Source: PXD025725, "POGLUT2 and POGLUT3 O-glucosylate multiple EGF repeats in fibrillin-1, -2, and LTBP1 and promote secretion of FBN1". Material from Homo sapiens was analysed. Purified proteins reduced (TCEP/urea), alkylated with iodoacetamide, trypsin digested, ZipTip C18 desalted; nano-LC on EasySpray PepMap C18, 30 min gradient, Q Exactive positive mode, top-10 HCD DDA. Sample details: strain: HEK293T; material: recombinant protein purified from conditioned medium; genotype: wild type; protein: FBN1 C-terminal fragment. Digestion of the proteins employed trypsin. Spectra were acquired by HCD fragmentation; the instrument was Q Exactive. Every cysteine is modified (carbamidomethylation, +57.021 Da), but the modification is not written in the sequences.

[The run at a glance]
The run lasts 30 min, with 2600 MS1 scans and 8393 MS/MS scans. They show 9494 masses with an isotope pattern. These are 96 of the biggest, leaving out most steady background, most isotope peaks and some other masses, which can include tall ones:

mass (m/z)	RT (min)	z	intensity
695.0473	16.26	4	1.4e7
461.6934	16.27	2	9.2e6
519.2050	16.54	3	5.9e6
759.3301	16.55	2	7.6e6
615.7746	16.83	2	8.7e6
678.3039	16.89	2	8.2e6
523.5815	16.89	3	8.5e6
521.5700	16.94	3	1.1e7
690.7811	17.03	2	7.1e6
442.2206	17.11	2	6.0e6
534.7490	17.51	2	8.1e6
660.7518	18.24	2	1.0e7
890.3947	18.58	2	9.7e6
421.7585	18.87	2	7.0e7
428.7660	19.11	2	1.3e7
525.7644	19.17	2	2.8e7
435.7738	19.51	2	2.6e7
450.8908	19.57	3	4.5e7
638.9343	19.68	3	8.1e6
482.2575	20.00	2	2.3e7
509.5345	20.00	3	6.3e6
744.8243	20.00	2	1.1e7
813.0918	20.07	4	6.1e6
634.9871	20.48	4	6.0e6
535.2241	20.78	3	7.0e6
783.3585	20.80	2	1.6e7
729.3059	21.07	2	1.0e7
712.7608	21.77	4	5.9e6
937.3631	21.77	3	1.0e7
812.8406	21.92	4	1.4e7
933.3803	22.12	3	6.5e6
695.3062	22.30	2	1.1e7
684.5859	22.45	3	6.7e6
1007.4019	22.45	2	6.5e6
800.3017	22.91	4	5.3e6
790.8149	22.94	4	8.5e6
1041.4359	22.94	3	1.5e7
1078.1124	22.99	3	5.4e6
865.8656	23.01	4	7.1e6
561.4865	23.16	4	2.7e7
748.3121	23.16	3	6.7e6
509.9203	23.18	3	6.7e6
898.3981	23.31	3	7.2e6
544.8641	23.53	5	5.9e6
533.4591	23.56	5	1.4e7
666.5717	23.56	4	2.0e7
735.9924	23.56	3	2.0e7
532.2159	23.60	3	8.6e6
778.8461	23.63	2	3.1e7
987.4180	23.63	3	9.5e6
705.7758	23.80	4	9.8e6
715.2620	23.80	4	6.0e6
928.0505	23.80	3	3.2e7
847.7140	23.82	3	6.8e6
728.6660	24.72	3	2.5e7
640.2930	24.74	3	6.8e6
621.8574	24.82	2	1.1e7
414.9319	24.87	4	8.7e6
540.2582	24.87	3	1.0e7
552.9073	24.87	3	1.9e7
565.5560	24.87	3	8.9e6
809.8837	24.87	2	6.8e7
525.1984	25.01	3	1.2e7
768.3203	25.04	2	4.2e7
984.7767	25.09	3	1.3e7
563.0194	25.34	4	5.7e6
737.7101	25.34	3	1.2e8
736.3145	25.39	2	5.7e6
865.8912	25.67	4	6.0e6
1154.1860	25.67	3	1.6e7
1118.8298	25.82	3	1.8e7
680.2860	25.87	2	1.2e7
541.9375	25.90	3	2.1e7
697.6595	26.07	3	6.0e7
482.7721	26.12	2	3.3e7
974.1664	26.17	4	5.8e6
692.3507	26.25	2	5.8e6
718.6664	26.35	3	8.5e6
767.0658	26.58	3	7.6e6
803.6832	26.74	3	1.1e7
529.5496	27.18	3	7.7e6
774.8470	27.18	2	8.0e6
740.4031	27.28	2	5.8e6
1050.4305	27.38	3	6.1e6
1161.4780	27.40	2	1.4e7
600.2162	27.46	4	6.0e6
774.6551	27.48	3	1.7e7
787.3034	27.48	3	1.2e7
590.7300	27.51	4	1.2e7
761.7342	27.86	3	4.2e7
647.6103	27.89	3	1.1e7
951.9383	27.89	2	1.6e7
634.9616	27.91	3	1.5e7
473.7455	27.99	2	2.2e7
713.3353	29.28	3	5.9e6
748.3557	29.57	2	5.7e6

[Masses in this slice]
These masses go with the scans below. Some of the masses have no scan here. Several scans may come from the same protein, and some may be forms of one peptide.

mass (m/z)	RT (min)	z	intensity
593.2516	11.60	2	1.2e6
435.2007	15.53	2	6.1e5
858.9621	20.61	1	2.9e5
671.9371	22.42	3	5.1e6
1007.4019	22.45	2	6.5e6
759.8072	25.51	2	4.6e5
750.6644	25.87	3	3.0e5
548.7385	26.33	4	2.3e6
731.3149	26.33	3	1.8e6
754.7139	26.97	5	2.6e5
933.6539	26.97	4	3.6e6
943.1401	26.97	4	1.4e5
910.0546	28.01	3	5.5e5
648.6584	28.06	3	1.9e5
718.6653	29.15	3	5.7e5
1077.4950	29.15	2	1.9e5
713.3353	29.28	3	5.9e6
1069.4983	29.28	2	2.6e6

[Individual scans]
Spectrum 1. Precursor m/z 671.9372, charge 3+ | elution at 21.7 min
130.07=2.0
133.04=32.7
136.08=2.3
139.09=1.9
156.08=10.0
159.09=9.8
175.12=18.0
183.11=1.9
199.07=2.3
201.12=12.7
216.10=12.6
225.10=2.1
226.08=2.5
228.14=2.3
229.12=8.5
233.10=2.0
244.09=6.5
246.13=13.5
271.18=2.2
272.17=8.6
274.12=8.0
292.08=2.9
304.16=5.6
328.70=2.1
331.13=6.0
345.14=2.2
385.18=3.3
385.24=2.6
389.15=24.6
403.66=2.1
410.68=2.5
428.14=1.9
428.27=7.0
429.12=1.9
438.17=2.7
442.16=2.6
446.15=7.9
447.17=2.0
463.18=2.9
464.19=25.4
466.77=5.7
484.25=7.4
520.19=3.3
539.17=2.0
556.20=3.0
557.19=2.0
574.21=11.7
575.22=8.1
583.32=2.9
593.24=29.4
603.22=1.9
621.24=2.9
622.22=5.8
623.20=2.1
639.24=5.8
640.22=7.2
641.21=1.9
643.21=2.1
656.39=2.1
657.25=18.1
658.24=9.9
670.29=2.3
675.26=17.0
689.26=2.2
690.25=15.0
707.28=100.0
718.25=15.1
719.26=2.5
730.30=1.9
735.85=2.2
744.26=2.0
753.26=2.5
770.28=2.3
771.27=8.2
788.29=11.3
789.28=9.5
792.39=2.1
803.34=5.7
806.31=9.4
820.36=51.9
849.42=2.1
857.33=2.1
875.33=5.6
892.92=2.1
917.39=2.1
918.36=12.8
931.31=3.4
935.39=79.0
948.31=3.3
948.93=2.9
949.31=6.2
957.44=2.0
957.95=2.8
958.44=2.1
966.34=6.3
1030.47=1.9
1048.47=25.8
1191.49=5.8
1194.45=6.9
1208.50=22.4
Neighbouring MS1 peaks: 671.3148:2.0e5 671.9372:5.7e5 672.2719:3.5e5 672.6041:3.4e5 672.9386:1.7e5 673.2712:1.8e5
First choice: TNDDQTMCLDINECER (very strong)
Fragment ions: 133.04 is immonium C(cam) | 175.12 is y1 | 199.07 is b2-NH3 | 201.12 is LD-CO internal | 216.10 is b2 | 228.14 is IN internal | 229.12 is LD internal | 233.10 is TM internal | 244.09 is DQ internal | 246.13 is CL-CO internal | 274.12 is CL internal | 292.08 is MC internal | 304.16 is y2 | 331.13 is b3 | 345.14 is y5-H2O++ | 389.15 is CLD internal | 410.68 is y6++ | 428.14 is b4-H2O | 446.15 is b4 | 447.17 is y3-NH3 | 464.19 is y3 | 520.19 is MCLD internal | 556.20 is b5-H2O | 557.19 is b5-NH3 | 574.21 is b5 | 575.22 is y4-H2O | 593.24 is y4 | 657.25 is b6-H2O | 658.24 is b6-NH3 | 675.26 is b6 | 689.26 is y5-H2O | 690.25 is y5-NH3 | 707.28 is y5 | 788.29 is b7-H2O | 789.28 is b7-NH3 | 803.34 is y6-NH3 | 806.31 is b7 | 820.36 is y6 | 917.39 is y7-H2O | 918.36 is y7-NH3 | 935.39 is y7 | 948.31 is b8-H2O | 949.31 is b8-NH3 | 966.34 is b8 | 1030.47 is y8-H2O | 1048.47 is y8 | 1191.49 is y9-NH3 | 1194.45 is b10 | 1208.50 is y9

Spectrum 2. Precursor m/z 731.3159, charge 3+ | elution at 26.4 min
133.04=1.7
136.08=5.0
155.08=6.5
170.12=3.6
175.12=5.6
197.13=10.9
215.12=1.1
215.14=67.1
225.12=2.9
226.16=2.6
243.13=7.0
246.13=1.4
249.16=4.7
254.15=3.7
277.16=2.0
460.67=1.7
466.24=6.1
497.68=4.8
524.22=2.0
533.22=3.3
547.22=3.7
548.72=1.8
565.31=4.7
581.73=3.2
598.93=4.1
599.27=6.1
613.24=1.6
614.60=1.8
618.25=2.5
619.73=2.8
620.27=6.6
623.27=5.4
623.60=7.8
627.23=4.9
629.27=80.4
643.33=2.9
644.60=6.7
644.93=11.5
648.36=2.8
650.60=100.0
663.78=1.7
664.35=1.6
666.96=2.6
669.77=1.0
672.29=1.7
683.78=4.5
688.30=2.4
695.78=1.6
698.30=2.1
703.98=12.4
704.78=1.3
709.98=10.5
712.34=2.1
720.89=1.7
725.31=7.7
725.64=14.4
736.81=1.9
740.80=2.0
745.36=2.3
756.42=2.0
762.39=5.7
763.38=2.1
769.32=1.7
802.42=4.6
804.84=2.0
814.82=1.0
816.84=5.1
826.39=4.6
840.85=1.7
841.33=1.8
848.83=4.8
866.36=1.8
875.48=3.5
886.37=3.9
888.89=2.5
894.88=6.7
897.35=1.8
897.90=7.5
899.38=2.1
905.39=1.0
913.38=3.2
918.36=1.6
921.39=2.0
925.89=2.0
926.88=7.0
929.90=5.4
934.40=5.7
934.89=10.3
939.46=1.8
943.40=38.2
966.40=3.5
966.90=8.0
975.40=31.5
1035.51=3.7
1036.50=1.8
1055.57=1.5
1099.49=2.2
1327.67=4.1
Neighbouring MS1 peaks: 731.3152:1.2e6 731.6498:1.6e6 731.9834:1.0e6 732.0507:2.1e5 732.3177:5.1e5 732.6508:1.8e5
First choice: EIPGVCENGVCINM[Oxidation]VGSFR plus a potassium ion in place of a proton (+37.956 Da), site not determined (strong)
Fragment ions: 133.04 is immonium C(cam) | 175.12 is y1 | 215.14 is a2 | 225.12 is b2-H2O | 243.13 is b2 | 254.15 is PGV internal | 466.24 is y4 | 565.31 is y5 | 650.60 is y17+++ | 688.30 is y18+++ | 709.98 is parent-CH4SO+++ | 712.34 is y6 | 725.31 is parent-H2O+++ | 725.64 is parent-NH3+++ | 762.39 is y7-CH4SO | 816.84 is y14-CH4SO++ | 826.39 is y7 | 848.83 is y14++ | 894.88 is y16-CH4SO++ | 918.36 is y16-NH3++ | 926.88 is y16++ | 939.46 is y8 | 943.40 is y17-CH4SO++ | 966.40 is y17-H2O++ | 966.90 is y17-NH3++ | 975.40 is y17++ | 1035.51 is y9-CH4SO | 1099.49 is y9

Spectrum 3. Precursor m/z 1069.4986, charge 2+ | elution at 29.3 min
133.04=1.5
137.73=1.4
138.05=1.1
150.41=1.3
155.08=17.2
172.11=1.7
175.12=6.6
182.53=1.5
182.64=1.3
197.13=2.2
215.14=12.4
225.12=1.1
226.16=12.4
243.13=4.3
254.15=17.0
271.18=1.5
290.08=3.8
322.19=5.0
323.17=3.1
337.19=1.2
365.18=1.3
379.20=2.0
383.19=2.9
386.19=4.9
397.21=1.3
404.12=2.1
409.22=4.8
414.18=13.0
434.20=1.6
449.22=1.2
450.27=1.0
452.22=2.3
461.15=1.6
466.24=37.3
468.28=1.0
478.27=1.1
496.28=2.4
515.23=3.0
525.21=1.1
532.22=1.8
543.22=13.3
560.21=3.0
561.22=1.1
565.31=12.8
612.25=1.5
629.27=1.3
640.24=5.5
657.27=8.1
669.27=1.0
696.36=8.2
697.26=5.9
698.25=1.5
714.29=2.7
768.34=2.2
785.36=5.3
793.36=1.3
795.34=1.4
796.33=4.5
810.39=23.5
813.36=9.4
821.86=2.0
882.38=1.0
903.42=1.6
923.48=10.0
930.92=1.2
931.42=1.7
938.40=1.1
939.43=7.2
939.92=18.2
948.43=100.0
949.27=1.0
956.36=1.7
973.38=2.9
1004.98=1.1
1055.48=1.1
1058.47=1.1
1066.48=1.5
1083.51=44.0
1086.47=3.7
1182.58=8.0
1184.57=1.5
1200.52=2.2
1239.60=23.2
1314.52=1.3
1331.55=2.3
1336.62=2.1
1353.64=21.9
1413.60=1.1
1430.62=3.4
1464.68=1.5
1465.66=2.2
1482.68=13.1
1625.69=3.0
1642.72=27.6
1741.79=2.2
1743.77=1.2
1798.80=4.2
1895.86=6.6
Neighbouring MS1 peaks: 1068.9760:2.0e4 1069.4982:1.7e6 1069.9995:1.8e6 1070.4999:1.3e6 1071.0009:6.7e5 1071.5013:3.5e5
Against scan 2, the neutral mass is about 53.94 Da lighter. The peaks in common include that scan's b2, y1, y4 and y5. Shifted by that mass, divided by the ion's charge: that scan's y14++ to 821.86, y17++ to 948.43.
First choice: EIPGVCENGVCINMVGSFR (very strong)
Fragment ions: 133.04 is immonium C(cam) | 155.08 is PG internal | 175.12 is y1 | 215.14 is a2 | 225.12 is b2-H2O | 243.13 is b2 | 254.15 is PGV internal | 290.08 is CE internal | 322.19 is y2 | 379.20 is b4-H2O | 397.21 is b4 | 404.12 is CEN internal | 409.22 is y3 | 414.18 is PGVC internal | 449.22 is y4-NH3 | 461.15 is CENG internal | 466.24 is y4 | 468.28 is a5 | 478.27 is b5-H2O | 496.28 is b5 | 543.22 is PGVCE internal | 565.31 is y5 | 657.27 is PGVCEN internal | 696.36 is y6 | 793.36 is y7-NH3 | 810.39 is y7 | 813.36 is y14-NH3++ | 821.86 is y14++ | 923.48 is y8 | 938.40 is b9-H2O | 939.43 is y17-H2O++ | 939.92 is y17-NH3++ | 948.43 is y17++ | 1004.98 is y18++ | 1055.48 is b10 | 1066.48 is y9-NH3 | 1083.51 is y9 | 1182.58 is y10 | 1239.60 is y11 | 1336.62 is y12-NH3 | 1353.64 is y12 | 1464.68 is y13-H2O | 1465.66 is y13-NH3 | 1482.68 is y13 | 1625.69 is y14-NH3 | 1642.72 is y14 | 1741.79 is y15 | 1798.80 is y16 | 1895.86 is y17

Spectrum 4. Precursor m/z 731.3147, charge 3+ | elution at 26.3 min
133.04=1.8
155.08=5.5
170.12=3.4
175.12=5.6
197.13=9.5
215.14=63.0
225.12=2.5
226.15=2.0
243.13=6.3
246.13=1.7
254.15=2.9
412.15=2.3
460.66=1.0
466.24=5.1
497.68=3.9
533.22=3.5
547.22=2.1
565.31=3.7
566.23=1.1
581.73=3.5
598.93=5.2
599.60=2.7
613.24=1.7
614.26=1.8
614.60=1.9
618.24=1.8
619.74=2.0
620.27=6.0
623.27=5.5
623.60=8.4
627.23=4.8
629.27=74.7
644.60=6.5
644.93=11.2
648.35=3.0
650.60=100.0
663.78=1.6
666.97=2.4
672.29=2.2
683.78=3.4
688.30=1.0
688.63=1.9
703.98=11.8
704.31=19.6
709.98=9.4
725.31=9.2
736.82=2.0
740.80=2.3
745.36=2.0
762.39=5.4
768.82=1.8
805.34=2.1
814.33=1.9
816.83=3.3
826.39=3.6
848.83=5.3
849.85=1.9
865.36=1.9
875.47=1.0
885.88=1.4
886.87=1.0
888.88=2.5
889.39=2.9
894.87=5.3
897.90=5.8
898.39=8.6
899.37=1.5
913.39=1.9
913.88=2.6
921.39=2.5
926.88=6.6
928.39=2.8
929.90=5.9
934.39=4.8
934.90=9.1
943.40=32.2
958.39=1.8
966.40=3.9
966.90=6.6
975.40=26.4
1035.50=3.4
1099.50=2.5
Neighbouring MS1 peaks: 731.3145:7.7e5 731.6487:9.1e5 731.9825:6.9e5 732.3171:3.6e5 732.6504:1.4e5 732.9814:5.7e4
Same precursor as scan 2 and at about the same time. Recurring here: that scan's y5, y7, y9, y14++, y16++, y17++, y17+++ and y18+++.
First choice: EIPGVCENGVCINM[Oxidation]VGSFR, carrying a potassium ion in place of a proton (+37.956 Da) at an undetermined site (strong)
Fragment ions: 133.04 is immonium C(cam) | 175.12 is y1 | 215.14 is a2 | 225.12 is b2-H2O | 243.13 is b2 | 254.15 is PGV internal | 466.24 is y4 | 565.31 is y5 | 650.60 is y17+++ | 688.30 is y18+++ | 688.63 is y18+++ isotope | 709.98 is parent-CH4SO+++ | 725.31 is parent-H2O+++ | 736.82 is y13-CH4SO++ | 762.39 is y7-CH4SO | 768.82 is y13++ | 816.83 is y14-CH4SO++ | 826.39 is y7 | 848.83 is y14++ | 875.47 is y8-CH4SO | 926.88 is y16++ | 943.40 is y17-CH4SO++ | 966.40 is y17-H2O++ | 966.90 is y17-NH3++ | 975.40 is y17++ | 1035.50 is y9-CH4SO | 1099.50 is y9

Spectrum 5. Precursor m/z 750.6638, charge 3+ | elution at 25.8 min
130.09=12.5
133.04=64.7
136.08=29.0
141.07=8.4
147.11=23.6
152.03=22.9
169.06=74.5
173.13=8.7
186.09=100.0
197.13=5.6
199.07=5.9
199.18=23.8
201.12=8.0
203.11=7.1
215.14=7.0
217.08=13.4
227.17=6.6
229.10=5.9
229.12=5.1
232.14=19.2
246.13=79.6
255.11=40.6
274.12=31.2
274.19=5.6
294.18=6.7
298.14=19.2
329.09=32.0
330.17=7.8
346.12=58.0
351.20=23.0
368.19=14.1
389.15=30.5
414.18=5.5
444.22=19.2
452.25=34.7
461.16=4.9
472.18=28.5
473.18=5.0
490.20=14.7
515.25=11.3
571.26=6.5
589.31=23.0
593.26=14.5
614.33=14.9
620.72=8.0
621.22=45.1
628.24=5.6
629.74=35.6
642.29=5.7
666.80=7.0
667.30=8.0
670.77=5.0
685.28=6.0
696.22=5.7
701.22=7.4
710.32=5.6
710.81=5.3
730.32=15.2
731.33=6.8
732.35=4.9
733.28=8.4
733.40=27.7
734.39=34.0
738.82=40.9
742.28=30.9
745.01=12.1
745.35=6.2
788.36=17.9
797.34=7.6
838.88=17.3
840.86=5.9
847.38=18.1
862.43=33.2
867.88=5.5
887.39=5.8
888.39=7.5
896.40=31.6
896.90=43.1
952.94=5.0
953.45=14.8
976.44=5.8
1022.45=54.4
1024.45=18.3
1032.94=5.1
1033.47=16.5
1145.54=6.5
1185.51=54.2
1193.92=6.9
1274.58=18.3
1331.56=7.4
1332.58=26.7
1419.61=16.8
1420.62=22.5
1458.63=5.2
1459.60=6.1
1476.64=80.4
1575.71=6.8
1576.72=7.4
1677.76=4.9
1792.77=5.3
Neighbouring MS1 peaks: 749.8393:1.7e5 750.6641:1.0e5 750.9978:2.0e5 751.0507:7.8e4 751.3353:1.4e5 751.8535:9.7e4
First choice: GQCIDTVGSFYCLCHTGFK (very strong)
Fragment ions: 130.09 is y1-NH3 | 133.04 is immonium C(cam) | 136.08 is immonium Y | 147.11 is y1 | 169.06 is b2-NH3 | 173.13 is TV-CO internal | 186.09 is b2 | 199.07 is DT-H2O internal | 201.12 is TV internal | 217.08 is DT internal | 229.12 is ID internal | 246.13 is CI-CO internal | 274.12 is CI internal | 294.18 is y2 | 329.09 is b3-NH3 | 330.17 is IDT internal | 346.12 is b3 | 351.20 is y3 | 389.15 is CID internal | 452.25 is y4 | 490.20 is CIDT internal | 589.31 is y5 | 593.26 is y9++ | 666.80 is y10++ | 667.30 is y10++ isotope | 710.32 is y11++ | 730.32 is y12-NH3++ | 731.33 is y6-H2O | 738.82 is y12++ | 788.36 is y13++ | 838.88 is y14++ | 862.43 is y7 | 887.39 is y15-H2O++ | 896.40 is y15++ | 896.90 is y15++ isotope | 952.94 is y16++ | 1022.45 is y8 | 1185.51 is y9 | 1332.58 is y10 | 1419.61 is y11 | 1420.62 is y11 isotope | 1458.63 is y12-H2O | 1476.64 is y12 | 1575.71 is y13 | 1576.72 is y13 isotope

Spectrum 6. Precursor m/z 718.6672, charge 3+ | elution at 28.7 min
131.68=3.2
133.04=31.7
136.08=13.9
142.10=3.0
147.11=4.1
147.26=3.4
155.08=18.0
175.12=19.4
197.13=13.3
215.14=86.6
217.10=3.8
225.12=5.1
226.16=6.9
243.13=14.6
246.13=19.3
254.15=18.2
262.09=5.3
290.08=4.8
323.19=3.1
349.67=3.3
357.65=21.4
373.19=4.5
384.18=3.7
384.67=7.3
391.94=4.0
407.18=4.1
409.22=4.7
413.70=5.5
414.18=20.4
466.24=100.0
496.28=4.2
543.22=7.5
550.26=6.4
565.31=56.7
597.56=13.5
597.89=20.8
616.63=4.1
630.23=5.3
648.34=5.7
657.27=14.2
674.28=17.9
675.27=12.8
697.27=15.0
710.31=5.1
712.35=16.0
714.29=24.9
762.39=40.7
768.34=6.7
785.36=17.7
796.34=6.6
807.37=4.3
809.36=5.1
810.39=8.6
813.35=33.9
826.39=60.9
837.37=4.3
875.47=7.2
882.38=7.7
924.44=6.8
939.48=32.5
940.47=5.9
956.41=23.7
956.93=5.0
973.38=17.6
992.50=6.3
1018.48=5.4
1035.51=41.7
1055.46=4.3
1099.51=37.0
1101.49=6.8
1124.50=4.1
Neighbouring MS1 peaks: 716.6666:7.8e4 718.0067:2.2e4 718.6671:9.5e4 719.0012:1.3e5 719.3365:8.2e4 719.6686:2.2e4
Compared with scan 3, this peptide measures about 16.00 Da heavier. The peaks in common include scan 3's b2, b5, y1, y3, y4 and y5. Shifted by that mass: that scan's y6 to 712.35, y7 to 826.39, y8 to 939.48, y9 to 1099.51.
First choice: EIPGVCENGVCINM[Oxidation]VGSFR (very strong)
Fragment ions: 133.04 is immonium C(cam) | 155.08 is PG internal | 175.12 is y1 | 215.14 is a2 | 225.12 is b2-H2O | 243.13 is b2 | 254.15 is PGV internal | 262.09 is NM[Oxidation] internal | 290.08 is CE internal | 409.22 is y3 | 413.70 is y7++ | 414.18 is PGVC internal | 466.24 is y4 | 496.28 is b5 | 543.22 is PGVCE internal | 550.26 is y9++ | 565.31 is y5 | 648.34 is y6-CH4SO | 657.27 is PGVCEN internal | 712.35 is y6 | 762.39 is y7-CH4SO | 785.36 is b7 | 809.36 is y7-NH3 | 826.39 is y7 | 875.47 is y8-CH4SO | 882.38 is b8-NH3 | 939.48 is y8 | 956.41 is b9 | 1035.51 is y9-CH4SO | 1099.51 is y9

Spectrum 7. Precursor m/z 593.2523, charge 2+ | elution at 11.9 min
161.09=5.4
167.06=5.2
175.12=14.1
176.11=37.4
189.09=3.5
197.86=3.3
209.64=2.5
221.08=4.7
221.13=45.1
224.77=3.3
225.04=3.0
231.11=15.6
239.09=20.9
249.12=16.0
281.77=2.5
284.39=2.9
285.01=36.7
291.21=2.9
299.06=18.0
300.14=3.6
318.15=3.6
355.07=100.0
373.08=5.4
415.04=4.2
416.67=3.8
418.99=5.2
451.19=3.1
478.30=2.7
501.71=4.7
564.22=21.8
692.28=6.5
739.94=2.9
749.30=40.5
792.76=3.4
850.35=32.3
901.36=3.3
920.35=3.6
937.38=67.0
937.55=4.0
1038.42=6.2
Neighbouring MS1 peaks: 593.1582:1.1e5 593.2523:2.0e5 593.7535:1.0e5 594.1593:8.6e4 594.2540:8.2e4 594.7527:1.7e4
First choice: FTSTGQCNDR (very strong)
Fragment ions: 161.09 is TS-CO internal | 175.12 is y1 | 189.09 is TS internal | 221.13 is a2 | 231.11 is b2-H2O | 249.12 is b2 | 416.67 is y7-H2O++ | 564.22 is y4 | 692.28 is y5 | 749.30 is y6 | 850.35 is y7 | 920.35 is y8-NH3 | 937.38 is y8 | 1038.42 is y9

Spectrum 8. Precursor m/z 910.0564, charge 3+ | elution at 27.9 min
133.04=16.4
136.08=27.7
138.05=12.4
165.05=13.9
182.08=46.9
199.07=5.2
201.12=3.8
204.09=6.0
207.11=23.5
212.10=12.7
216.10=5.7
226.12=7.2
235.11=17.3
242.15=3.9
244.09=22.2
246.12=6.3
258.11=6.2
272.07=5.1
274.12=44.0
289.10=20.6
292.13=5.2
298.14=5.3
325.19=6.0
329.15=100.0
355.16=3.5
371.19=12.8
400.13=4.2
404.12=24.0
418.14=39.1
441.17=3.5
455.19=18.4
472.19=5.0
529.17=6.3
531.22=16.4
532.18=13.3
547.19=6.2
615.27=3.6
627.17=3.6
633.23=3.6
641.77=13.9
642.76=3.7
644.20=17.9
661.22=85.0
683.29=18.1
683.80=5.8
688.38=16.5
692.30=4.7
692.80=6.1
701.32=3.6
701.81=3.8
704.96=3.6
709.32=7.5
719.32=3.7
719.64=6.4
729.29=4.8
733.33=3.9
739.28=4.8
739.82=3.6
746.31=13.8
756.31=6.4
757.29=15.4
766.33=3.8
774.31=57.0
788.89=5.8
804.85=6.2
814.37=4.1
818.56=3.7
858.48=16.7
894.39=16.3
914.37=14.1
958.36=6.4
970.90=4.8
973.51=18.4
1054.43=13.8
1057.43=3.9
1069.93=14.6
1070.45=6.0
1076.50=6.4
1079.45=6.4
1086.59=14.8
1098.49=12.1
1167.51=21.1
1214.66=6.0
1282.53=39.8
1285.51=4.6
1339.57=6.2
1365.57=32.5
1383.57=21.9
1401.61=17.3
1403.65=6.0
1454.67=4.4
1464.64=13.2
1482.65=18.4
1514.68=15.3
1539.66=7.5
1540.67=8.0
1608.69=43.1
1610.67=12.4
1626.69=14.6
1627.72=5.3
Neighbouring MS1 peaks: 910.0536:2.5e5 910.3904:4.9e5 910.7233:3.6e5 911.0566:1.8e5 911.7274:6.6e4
First choice: NECQEIPNICSHGQCIDTVGSFY (very strong)
Fragment ions: 133.04 is immonium C(cam) | 136.08 is immonium Y | 182.08 is y1 | 201.12 is TV internal | 207.11 is SF-CO internal | 212.10 is PN internal | 216.10 is a2 | 235.11 is SF internal | 244.09 is b2 | 258.11 is QE internal | 274.12 is GSF-H2O internal | 289.10 is CQ internal | 292.13 is GSF internal | 325.19 is IPN internal | 329.15 is y2 | 371.19 is QEI internal | 400.13 is ECQ-H2O internal | 404.12 is b3 | 418.14 is ECQ internal | 455.19 is y4-H2O | 531.22 is CQEI internal | 532.18 is b4 | 547.19 is ECQE internal | 633.23 is a5 | 644.20 is b5-NH3 | 661.22 is b5 | 683.29 is y12-H2O++ | 683.80 is y12-NH3++ | 692.30 is y12++ | 692.80 is y12++ isotope | 746.31 is a6 | 756.31 is b6-H2O | 757.29 is b6-NH3 | 774.31 is b6 | 914.37 is b15++ | 970.90 is b16++ | 1069.93 is b18-H2O++ | 1098.49 is b9

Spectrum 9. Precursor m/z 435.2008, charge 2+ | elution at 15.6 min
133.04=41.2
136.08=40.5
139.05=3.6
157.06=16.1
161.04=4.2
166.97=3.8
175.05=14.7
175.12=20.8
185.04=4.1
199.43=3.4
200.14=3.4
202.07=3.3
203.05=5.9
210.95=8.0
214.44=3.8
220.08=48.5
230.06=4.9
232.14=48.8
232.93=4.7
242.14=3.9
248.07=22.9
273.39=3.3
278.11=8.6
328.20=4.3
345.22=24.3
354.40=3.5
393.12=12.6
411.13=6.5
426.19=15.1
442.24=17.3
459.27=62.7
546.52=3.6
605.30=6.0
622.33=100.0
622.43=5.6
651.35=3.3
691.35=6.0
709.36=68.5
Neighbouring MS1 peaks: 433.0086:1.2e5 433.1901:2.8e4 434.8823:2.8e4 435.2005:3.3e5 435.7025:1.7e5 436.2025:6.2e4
First choice: CSYNIGR (very strong)
Fragment ions: 133.04 is a1 | 136.08 is immonium Y | 175.12 is y1 | 220.08 is a2 | 230.06 is b2-H2O | 232.14 is y2 | 248.07 is b2 | 278.11 is YN internal | 345.22 is y3 | 393.12 is b3-H2O | 411.13 is b3 | 426.19 is parent-H2O++ | 442.24 is y4-NH3 | 459.27 is y4 | 605.30 is y5-NH3 | 622.33 is y5 | 691.35 is y6-H2O | 709.36 is y6

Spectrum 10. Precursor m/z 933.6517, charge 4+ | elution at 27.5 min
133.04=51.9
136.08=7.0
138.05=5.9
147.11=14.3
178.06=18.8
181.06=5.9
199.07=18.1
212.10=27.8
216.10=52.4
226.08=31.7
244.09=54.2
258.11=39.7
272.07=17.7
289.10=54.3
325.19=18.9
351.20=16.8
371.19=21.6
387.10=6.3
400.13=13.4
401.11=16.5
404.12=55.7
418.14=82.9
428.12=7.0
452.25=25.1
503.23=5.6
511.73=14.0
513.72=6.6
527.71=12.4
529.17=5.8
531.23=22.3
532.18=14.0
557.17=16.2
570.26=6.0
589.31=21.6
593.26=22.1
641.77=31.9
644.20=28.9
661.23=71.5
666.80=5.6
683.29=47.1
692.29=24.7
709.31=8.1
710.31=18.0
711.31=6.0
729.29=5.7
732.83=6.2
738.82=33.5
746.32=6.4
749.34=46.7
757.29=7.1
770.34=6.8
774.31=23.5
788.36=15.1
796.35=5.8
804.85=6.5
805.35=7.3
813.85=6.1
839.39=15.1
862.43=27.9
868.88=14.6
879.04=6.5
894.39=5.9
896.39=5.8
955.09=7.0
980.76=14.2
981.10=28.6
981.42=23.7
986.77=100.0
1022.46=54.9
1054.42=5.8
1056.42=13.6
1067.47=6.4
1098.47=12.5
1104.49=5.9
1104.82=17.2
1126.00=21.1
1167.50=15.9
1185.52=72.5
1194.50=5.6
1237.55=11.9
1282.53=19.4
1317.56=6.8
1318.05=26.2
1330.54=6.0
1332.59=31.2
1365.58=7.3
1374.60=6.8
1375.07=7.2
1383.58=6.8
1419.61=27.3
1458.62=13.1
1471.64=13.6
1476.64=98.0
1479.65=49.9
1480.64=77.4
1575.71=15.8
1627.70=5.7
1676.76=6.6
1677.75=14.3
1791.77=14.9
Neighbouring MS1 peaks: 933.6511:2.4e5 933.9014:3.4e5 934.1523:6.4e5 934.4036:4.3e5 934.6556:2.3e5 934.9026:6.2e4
Relative to scan 8, this peptide measures about 1003.43 Da heavier. Shared peaks include that scan's b2, b3, b4, b5, b6 and b9. Moved by the same mass: scan 8's y1 to 1185.52 (y9 here), y2 to 1332.59 (y10 here).
First choice: NECQEIPNICSHGQCIDTVGSFYCLCHTGFK (very strong)
Fragment ions: 133.04 is immonium C(cam) | 136.08 is immonium Y | 147.11 is y1 | 212.10 is PN internal | 216.10 is a2 | 226.08 is b2-H2O | 244.09 is b2 | 258.11 is QE internal | 289.10 is CQ internal | 325.19 is IPN internal | 351.20 is y3 | 371.19 is QEI internal | 387.10 is b3-NH3 | 400.13 is ECQ-H2O internal | 404.12 is b3 | 418.14 is ECQ internal | 452.25 is y4 | 511.73 is y8++ | 531.23 is CQEI internal | 532.18 is b4 | 589.31 is y5 | 593.26 is y9++ | 644.20 is b5-NH3 | 661.23 is b5 | 666.80 is y10++ | 709.31 is PNICSH internal | 710.31 is y11++ | 738.82 is y12++ | 746.32 is a6 | 749.34 is y6 | 757.29 is b6-NH3 | 774.31 is b6 | 788.36 is y13++ | 796.35 is y20+++ | 862.43 is y7 | 896.39 is y15++ | 986.77 is y25+++ | 1022.46 is y8 | 1067.47 is y27+++ | 1098.47 is b9 | 1167.50 is y9-H2O | 1185.52 is y9 | 1237.55 is y21++ | 1317.56 is y22++ | 1332.59 is y10 | 1365.58 is y23-NH3++ | 1419.61 is y11 | 1458.62 is y12-H2O | 1476.64 is y12 | 1479.65 is y25++ | 1575.71 is y13 | 1676.76 is y14 | 1791.77 is y15

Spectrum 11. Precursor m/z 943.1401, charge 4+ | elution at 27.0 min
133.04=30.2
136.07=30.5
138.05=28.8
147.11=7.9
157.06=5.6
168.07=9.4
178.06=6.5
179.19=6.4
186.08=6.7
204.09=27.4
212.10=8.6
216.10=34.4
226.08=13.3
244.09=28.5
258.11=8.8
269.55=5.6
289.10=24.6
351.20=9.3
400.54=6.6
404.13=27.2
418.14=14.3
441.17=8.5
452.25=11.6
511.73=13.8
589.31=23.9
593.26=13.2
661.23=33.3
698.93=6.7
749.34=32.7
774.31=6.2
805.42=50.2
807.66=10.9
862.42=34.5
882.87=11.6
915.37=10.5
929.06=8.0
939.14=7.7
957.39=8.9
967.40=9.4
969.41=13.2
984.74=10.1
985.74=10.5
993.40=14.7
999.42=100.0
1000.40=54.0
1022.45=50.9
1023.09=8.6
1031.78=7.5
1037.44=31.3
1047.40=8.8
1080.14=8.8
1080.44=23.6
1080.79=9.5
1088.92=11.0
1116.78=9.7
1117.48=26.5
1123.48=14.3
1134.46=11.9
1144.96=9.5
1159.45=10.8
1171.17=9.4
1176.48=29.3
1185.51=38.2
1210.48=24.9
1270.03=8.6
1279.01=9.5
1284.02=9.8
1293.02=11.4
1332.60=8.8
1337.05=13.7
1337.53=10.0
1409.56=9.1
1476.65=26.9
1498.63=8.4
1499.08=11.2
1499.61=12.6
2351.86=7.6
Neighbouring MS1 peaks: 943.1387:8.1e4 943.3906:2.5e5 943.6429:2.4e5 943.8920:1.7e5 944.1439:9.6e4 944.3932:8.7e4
Compared with scan 10, this peptide measures about 37.95 Da heavier. Recurring here: scan 10's y6, y7, y8, y8++, y9, y9++, y10 and y12. Moved by the same mass, divided by the ion's charge: that scan's y15++ to 915.37, y25++ to 1498.63, y25+++ to 999.42, y27+++ to 1080.14.
First choice: NECQEIPNICSHGQCIDTVGSFYCLCHTGFK with a potassium ion in place of a proton (+37.956 Da) (unlocalised) (strong)
Fragment ions: 133.04 is immonium C(cam) | 136.07 is immonium Y | 147.11 is y1 | 212.10 is PN internal | 216.10 is a2 | 226.08 is b2-H2O | 244.09 is b2 | 258.11 is QE internal | 289.10 is CQ internal | 351.20 is y3 | 404.13 is b3 | 418.14 is ECQ internal | 452.25 is y4 | 511.73 is y8++ | 589.31 is y5 | 593.26 is y9++ | 661.23 is b5 | 749.34 is y6 | 774.31 is b6 | 862.42 is y7 | 915.37 is y15++ | 929.06 is y23+++ | 967.40 is b8-H2O | 999.42 is y25+++ | 1022.45 is y8 | 1047.40 is b17++ | 1080.14 is y27+++ | 1088.92 is b18-H2O++ | 1159.45 is b29+++ | 1185.51 is y9 | 1210.48 is b21-H2O++ | 1284.02 is b22-H2O++ | 1293.02 is b22++ | 1332.60 is y10 | 1476.65 is y12 | 1498.63 is y25++

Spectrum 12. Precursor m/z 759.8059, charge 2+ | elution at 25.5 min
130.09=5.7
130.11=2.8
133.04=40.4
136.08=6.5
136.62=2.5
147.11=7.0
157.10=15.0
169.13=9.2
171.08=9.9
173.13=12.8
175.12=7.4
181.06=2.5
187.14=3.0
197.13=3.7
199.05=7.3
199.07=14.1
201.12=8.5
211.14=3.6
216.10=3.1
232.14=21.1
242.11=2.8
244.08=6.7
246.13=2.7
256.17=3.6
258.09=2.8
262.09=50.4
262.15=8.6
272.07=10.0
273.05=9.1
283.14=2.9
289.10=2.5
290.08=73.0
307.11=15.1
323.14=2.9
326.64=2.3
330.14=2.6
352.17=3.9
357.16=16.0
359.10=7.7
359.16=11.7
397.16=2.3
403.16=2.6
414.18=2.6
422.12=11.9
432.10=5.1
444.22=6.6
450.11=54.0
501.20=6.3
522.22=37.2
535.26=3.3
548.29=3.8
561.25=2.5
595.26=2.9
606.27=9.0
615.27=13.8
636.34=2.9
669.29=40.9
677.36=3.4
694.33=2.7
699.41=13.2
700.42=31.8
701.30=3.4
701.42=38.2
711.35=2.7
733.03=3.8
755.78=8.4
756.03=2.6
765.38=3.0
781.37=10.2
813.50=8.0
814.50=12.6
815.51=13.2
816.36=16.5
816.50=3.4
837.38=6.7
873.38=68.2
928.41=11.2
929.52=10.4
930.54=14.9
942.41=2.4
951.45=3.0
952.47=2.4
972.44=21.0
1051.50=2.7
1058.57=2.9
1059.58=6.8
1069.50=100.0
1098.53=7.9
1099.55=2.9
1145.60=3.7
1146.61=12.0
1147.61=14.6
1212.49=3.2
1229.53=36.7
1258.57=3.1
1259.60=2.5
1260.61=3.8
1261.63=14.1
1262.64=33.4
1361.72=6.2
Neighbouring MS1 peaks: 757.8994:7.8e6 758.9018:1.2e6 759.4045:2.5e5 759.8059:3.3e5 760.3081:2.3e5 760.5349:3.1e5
First choice: CECPVGFFYN[Ammonia-loss]DK (moderate)
Fragment ions: 130.09 is y1-NH3 | 133.04 is a1 | 136.08 is immonium Y | 147.11 is y1 | 157.10 is VG internal | 169.13 is PV-CO internal | 197.13 is PV internal | 258.09 is CP internal | 262.09 is a2 | 272.07 is b2-H2O | 290.08 is b2 | 352.17 is GFF internal | 357.16 is CPV internal | 359.16 is y3 | 414.18 is CPVG internal | 422.12 is a3 | 432.10 is b3-H2O | 450.11 is b3 | 522.22 is y4 | 535.26 is y9++ | 548.29 is PVGFF internal | 606.27 is y10-H2O++ | 615.27 is y10++ | 669.29 is y5 | 711.35 is PVGFFY internal | 816.36 is y6 | 873.38 is y7 | 972.44 is y8 | 1069.50 is y9 | 1229.53 is y10

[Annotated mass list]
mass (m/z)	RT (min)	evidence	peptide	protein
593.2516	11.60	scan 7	FTSTGQCNDR	FBN1
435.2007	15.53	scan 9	CSYNIGR	FBN1
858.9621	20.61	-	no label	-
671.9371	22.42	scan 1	TNDDQTMCLDINECER	FBN1
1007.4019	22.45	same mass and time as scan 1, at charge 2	TNDDQTMCLDINECER	FBN1
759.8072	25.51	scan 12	CECPVGFFYN[Ammonia-loss]DK (uncertain)	FBN1, if the peptide is right
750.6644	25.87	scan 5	GQCIDTVGSFYCLCHTGFK	FBN1
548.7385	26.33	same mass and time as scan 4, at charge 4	EIPGVCENGVCINM[Oxidation]VGSFR, carrying a potassium ion in place of a proton (+37.956 Da) at an undetermined site	FBN1
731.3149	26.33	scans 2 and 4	EIPGVCENGVCINM[Oxidation]VGSFR + a potassium ion in place of a proton (+37.956 Da) (site open)	FBN1
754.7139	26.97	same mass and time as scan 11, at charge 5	NECQEIPNICSHGQCIDTVGSFYCLCHTGFK with a potassium ion in place of a proton (+37.956 Da); the site is not settled	FBN1
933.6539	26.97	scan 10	NECQEIPNICSHGQCIDTVGSFYCLCHTGFK	FBN1
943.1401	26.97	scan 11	NECQEIPNICSHGQCIDTVGSFYCLCHTGFK plus a potassium ion in place of a proton (+37.956 Da), site not determined	FBN1
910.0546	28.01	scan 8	NECQEIPNICSHGQCIDTVGSFY	FBN1
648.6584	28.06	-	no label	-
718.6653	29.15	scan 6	EIPGVCENGVCINM[Oxidation]VGSFR	FBN1
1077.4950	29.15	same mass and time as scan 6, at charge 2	EIPGVCENGVCINM[Oxidation]VGSFR	FBN1
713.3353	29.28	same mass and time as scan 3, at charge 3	EIPGVCENGVCINMVGSFR	FBN1
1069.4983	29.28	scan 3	EIPGVCENGVCINMVGSFR	FBN1

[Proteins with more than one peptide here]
- Scans 1, 2, 3, 4, 5, 6, 7, 8, 9, 10 and 11: 7 peptides of Fibrillin-1 (FBN1, P35555). These scans cover residues 1721-1727, 1772-1790 and 1841-1897 of its 2871 residues. Scan 12 may belong here too.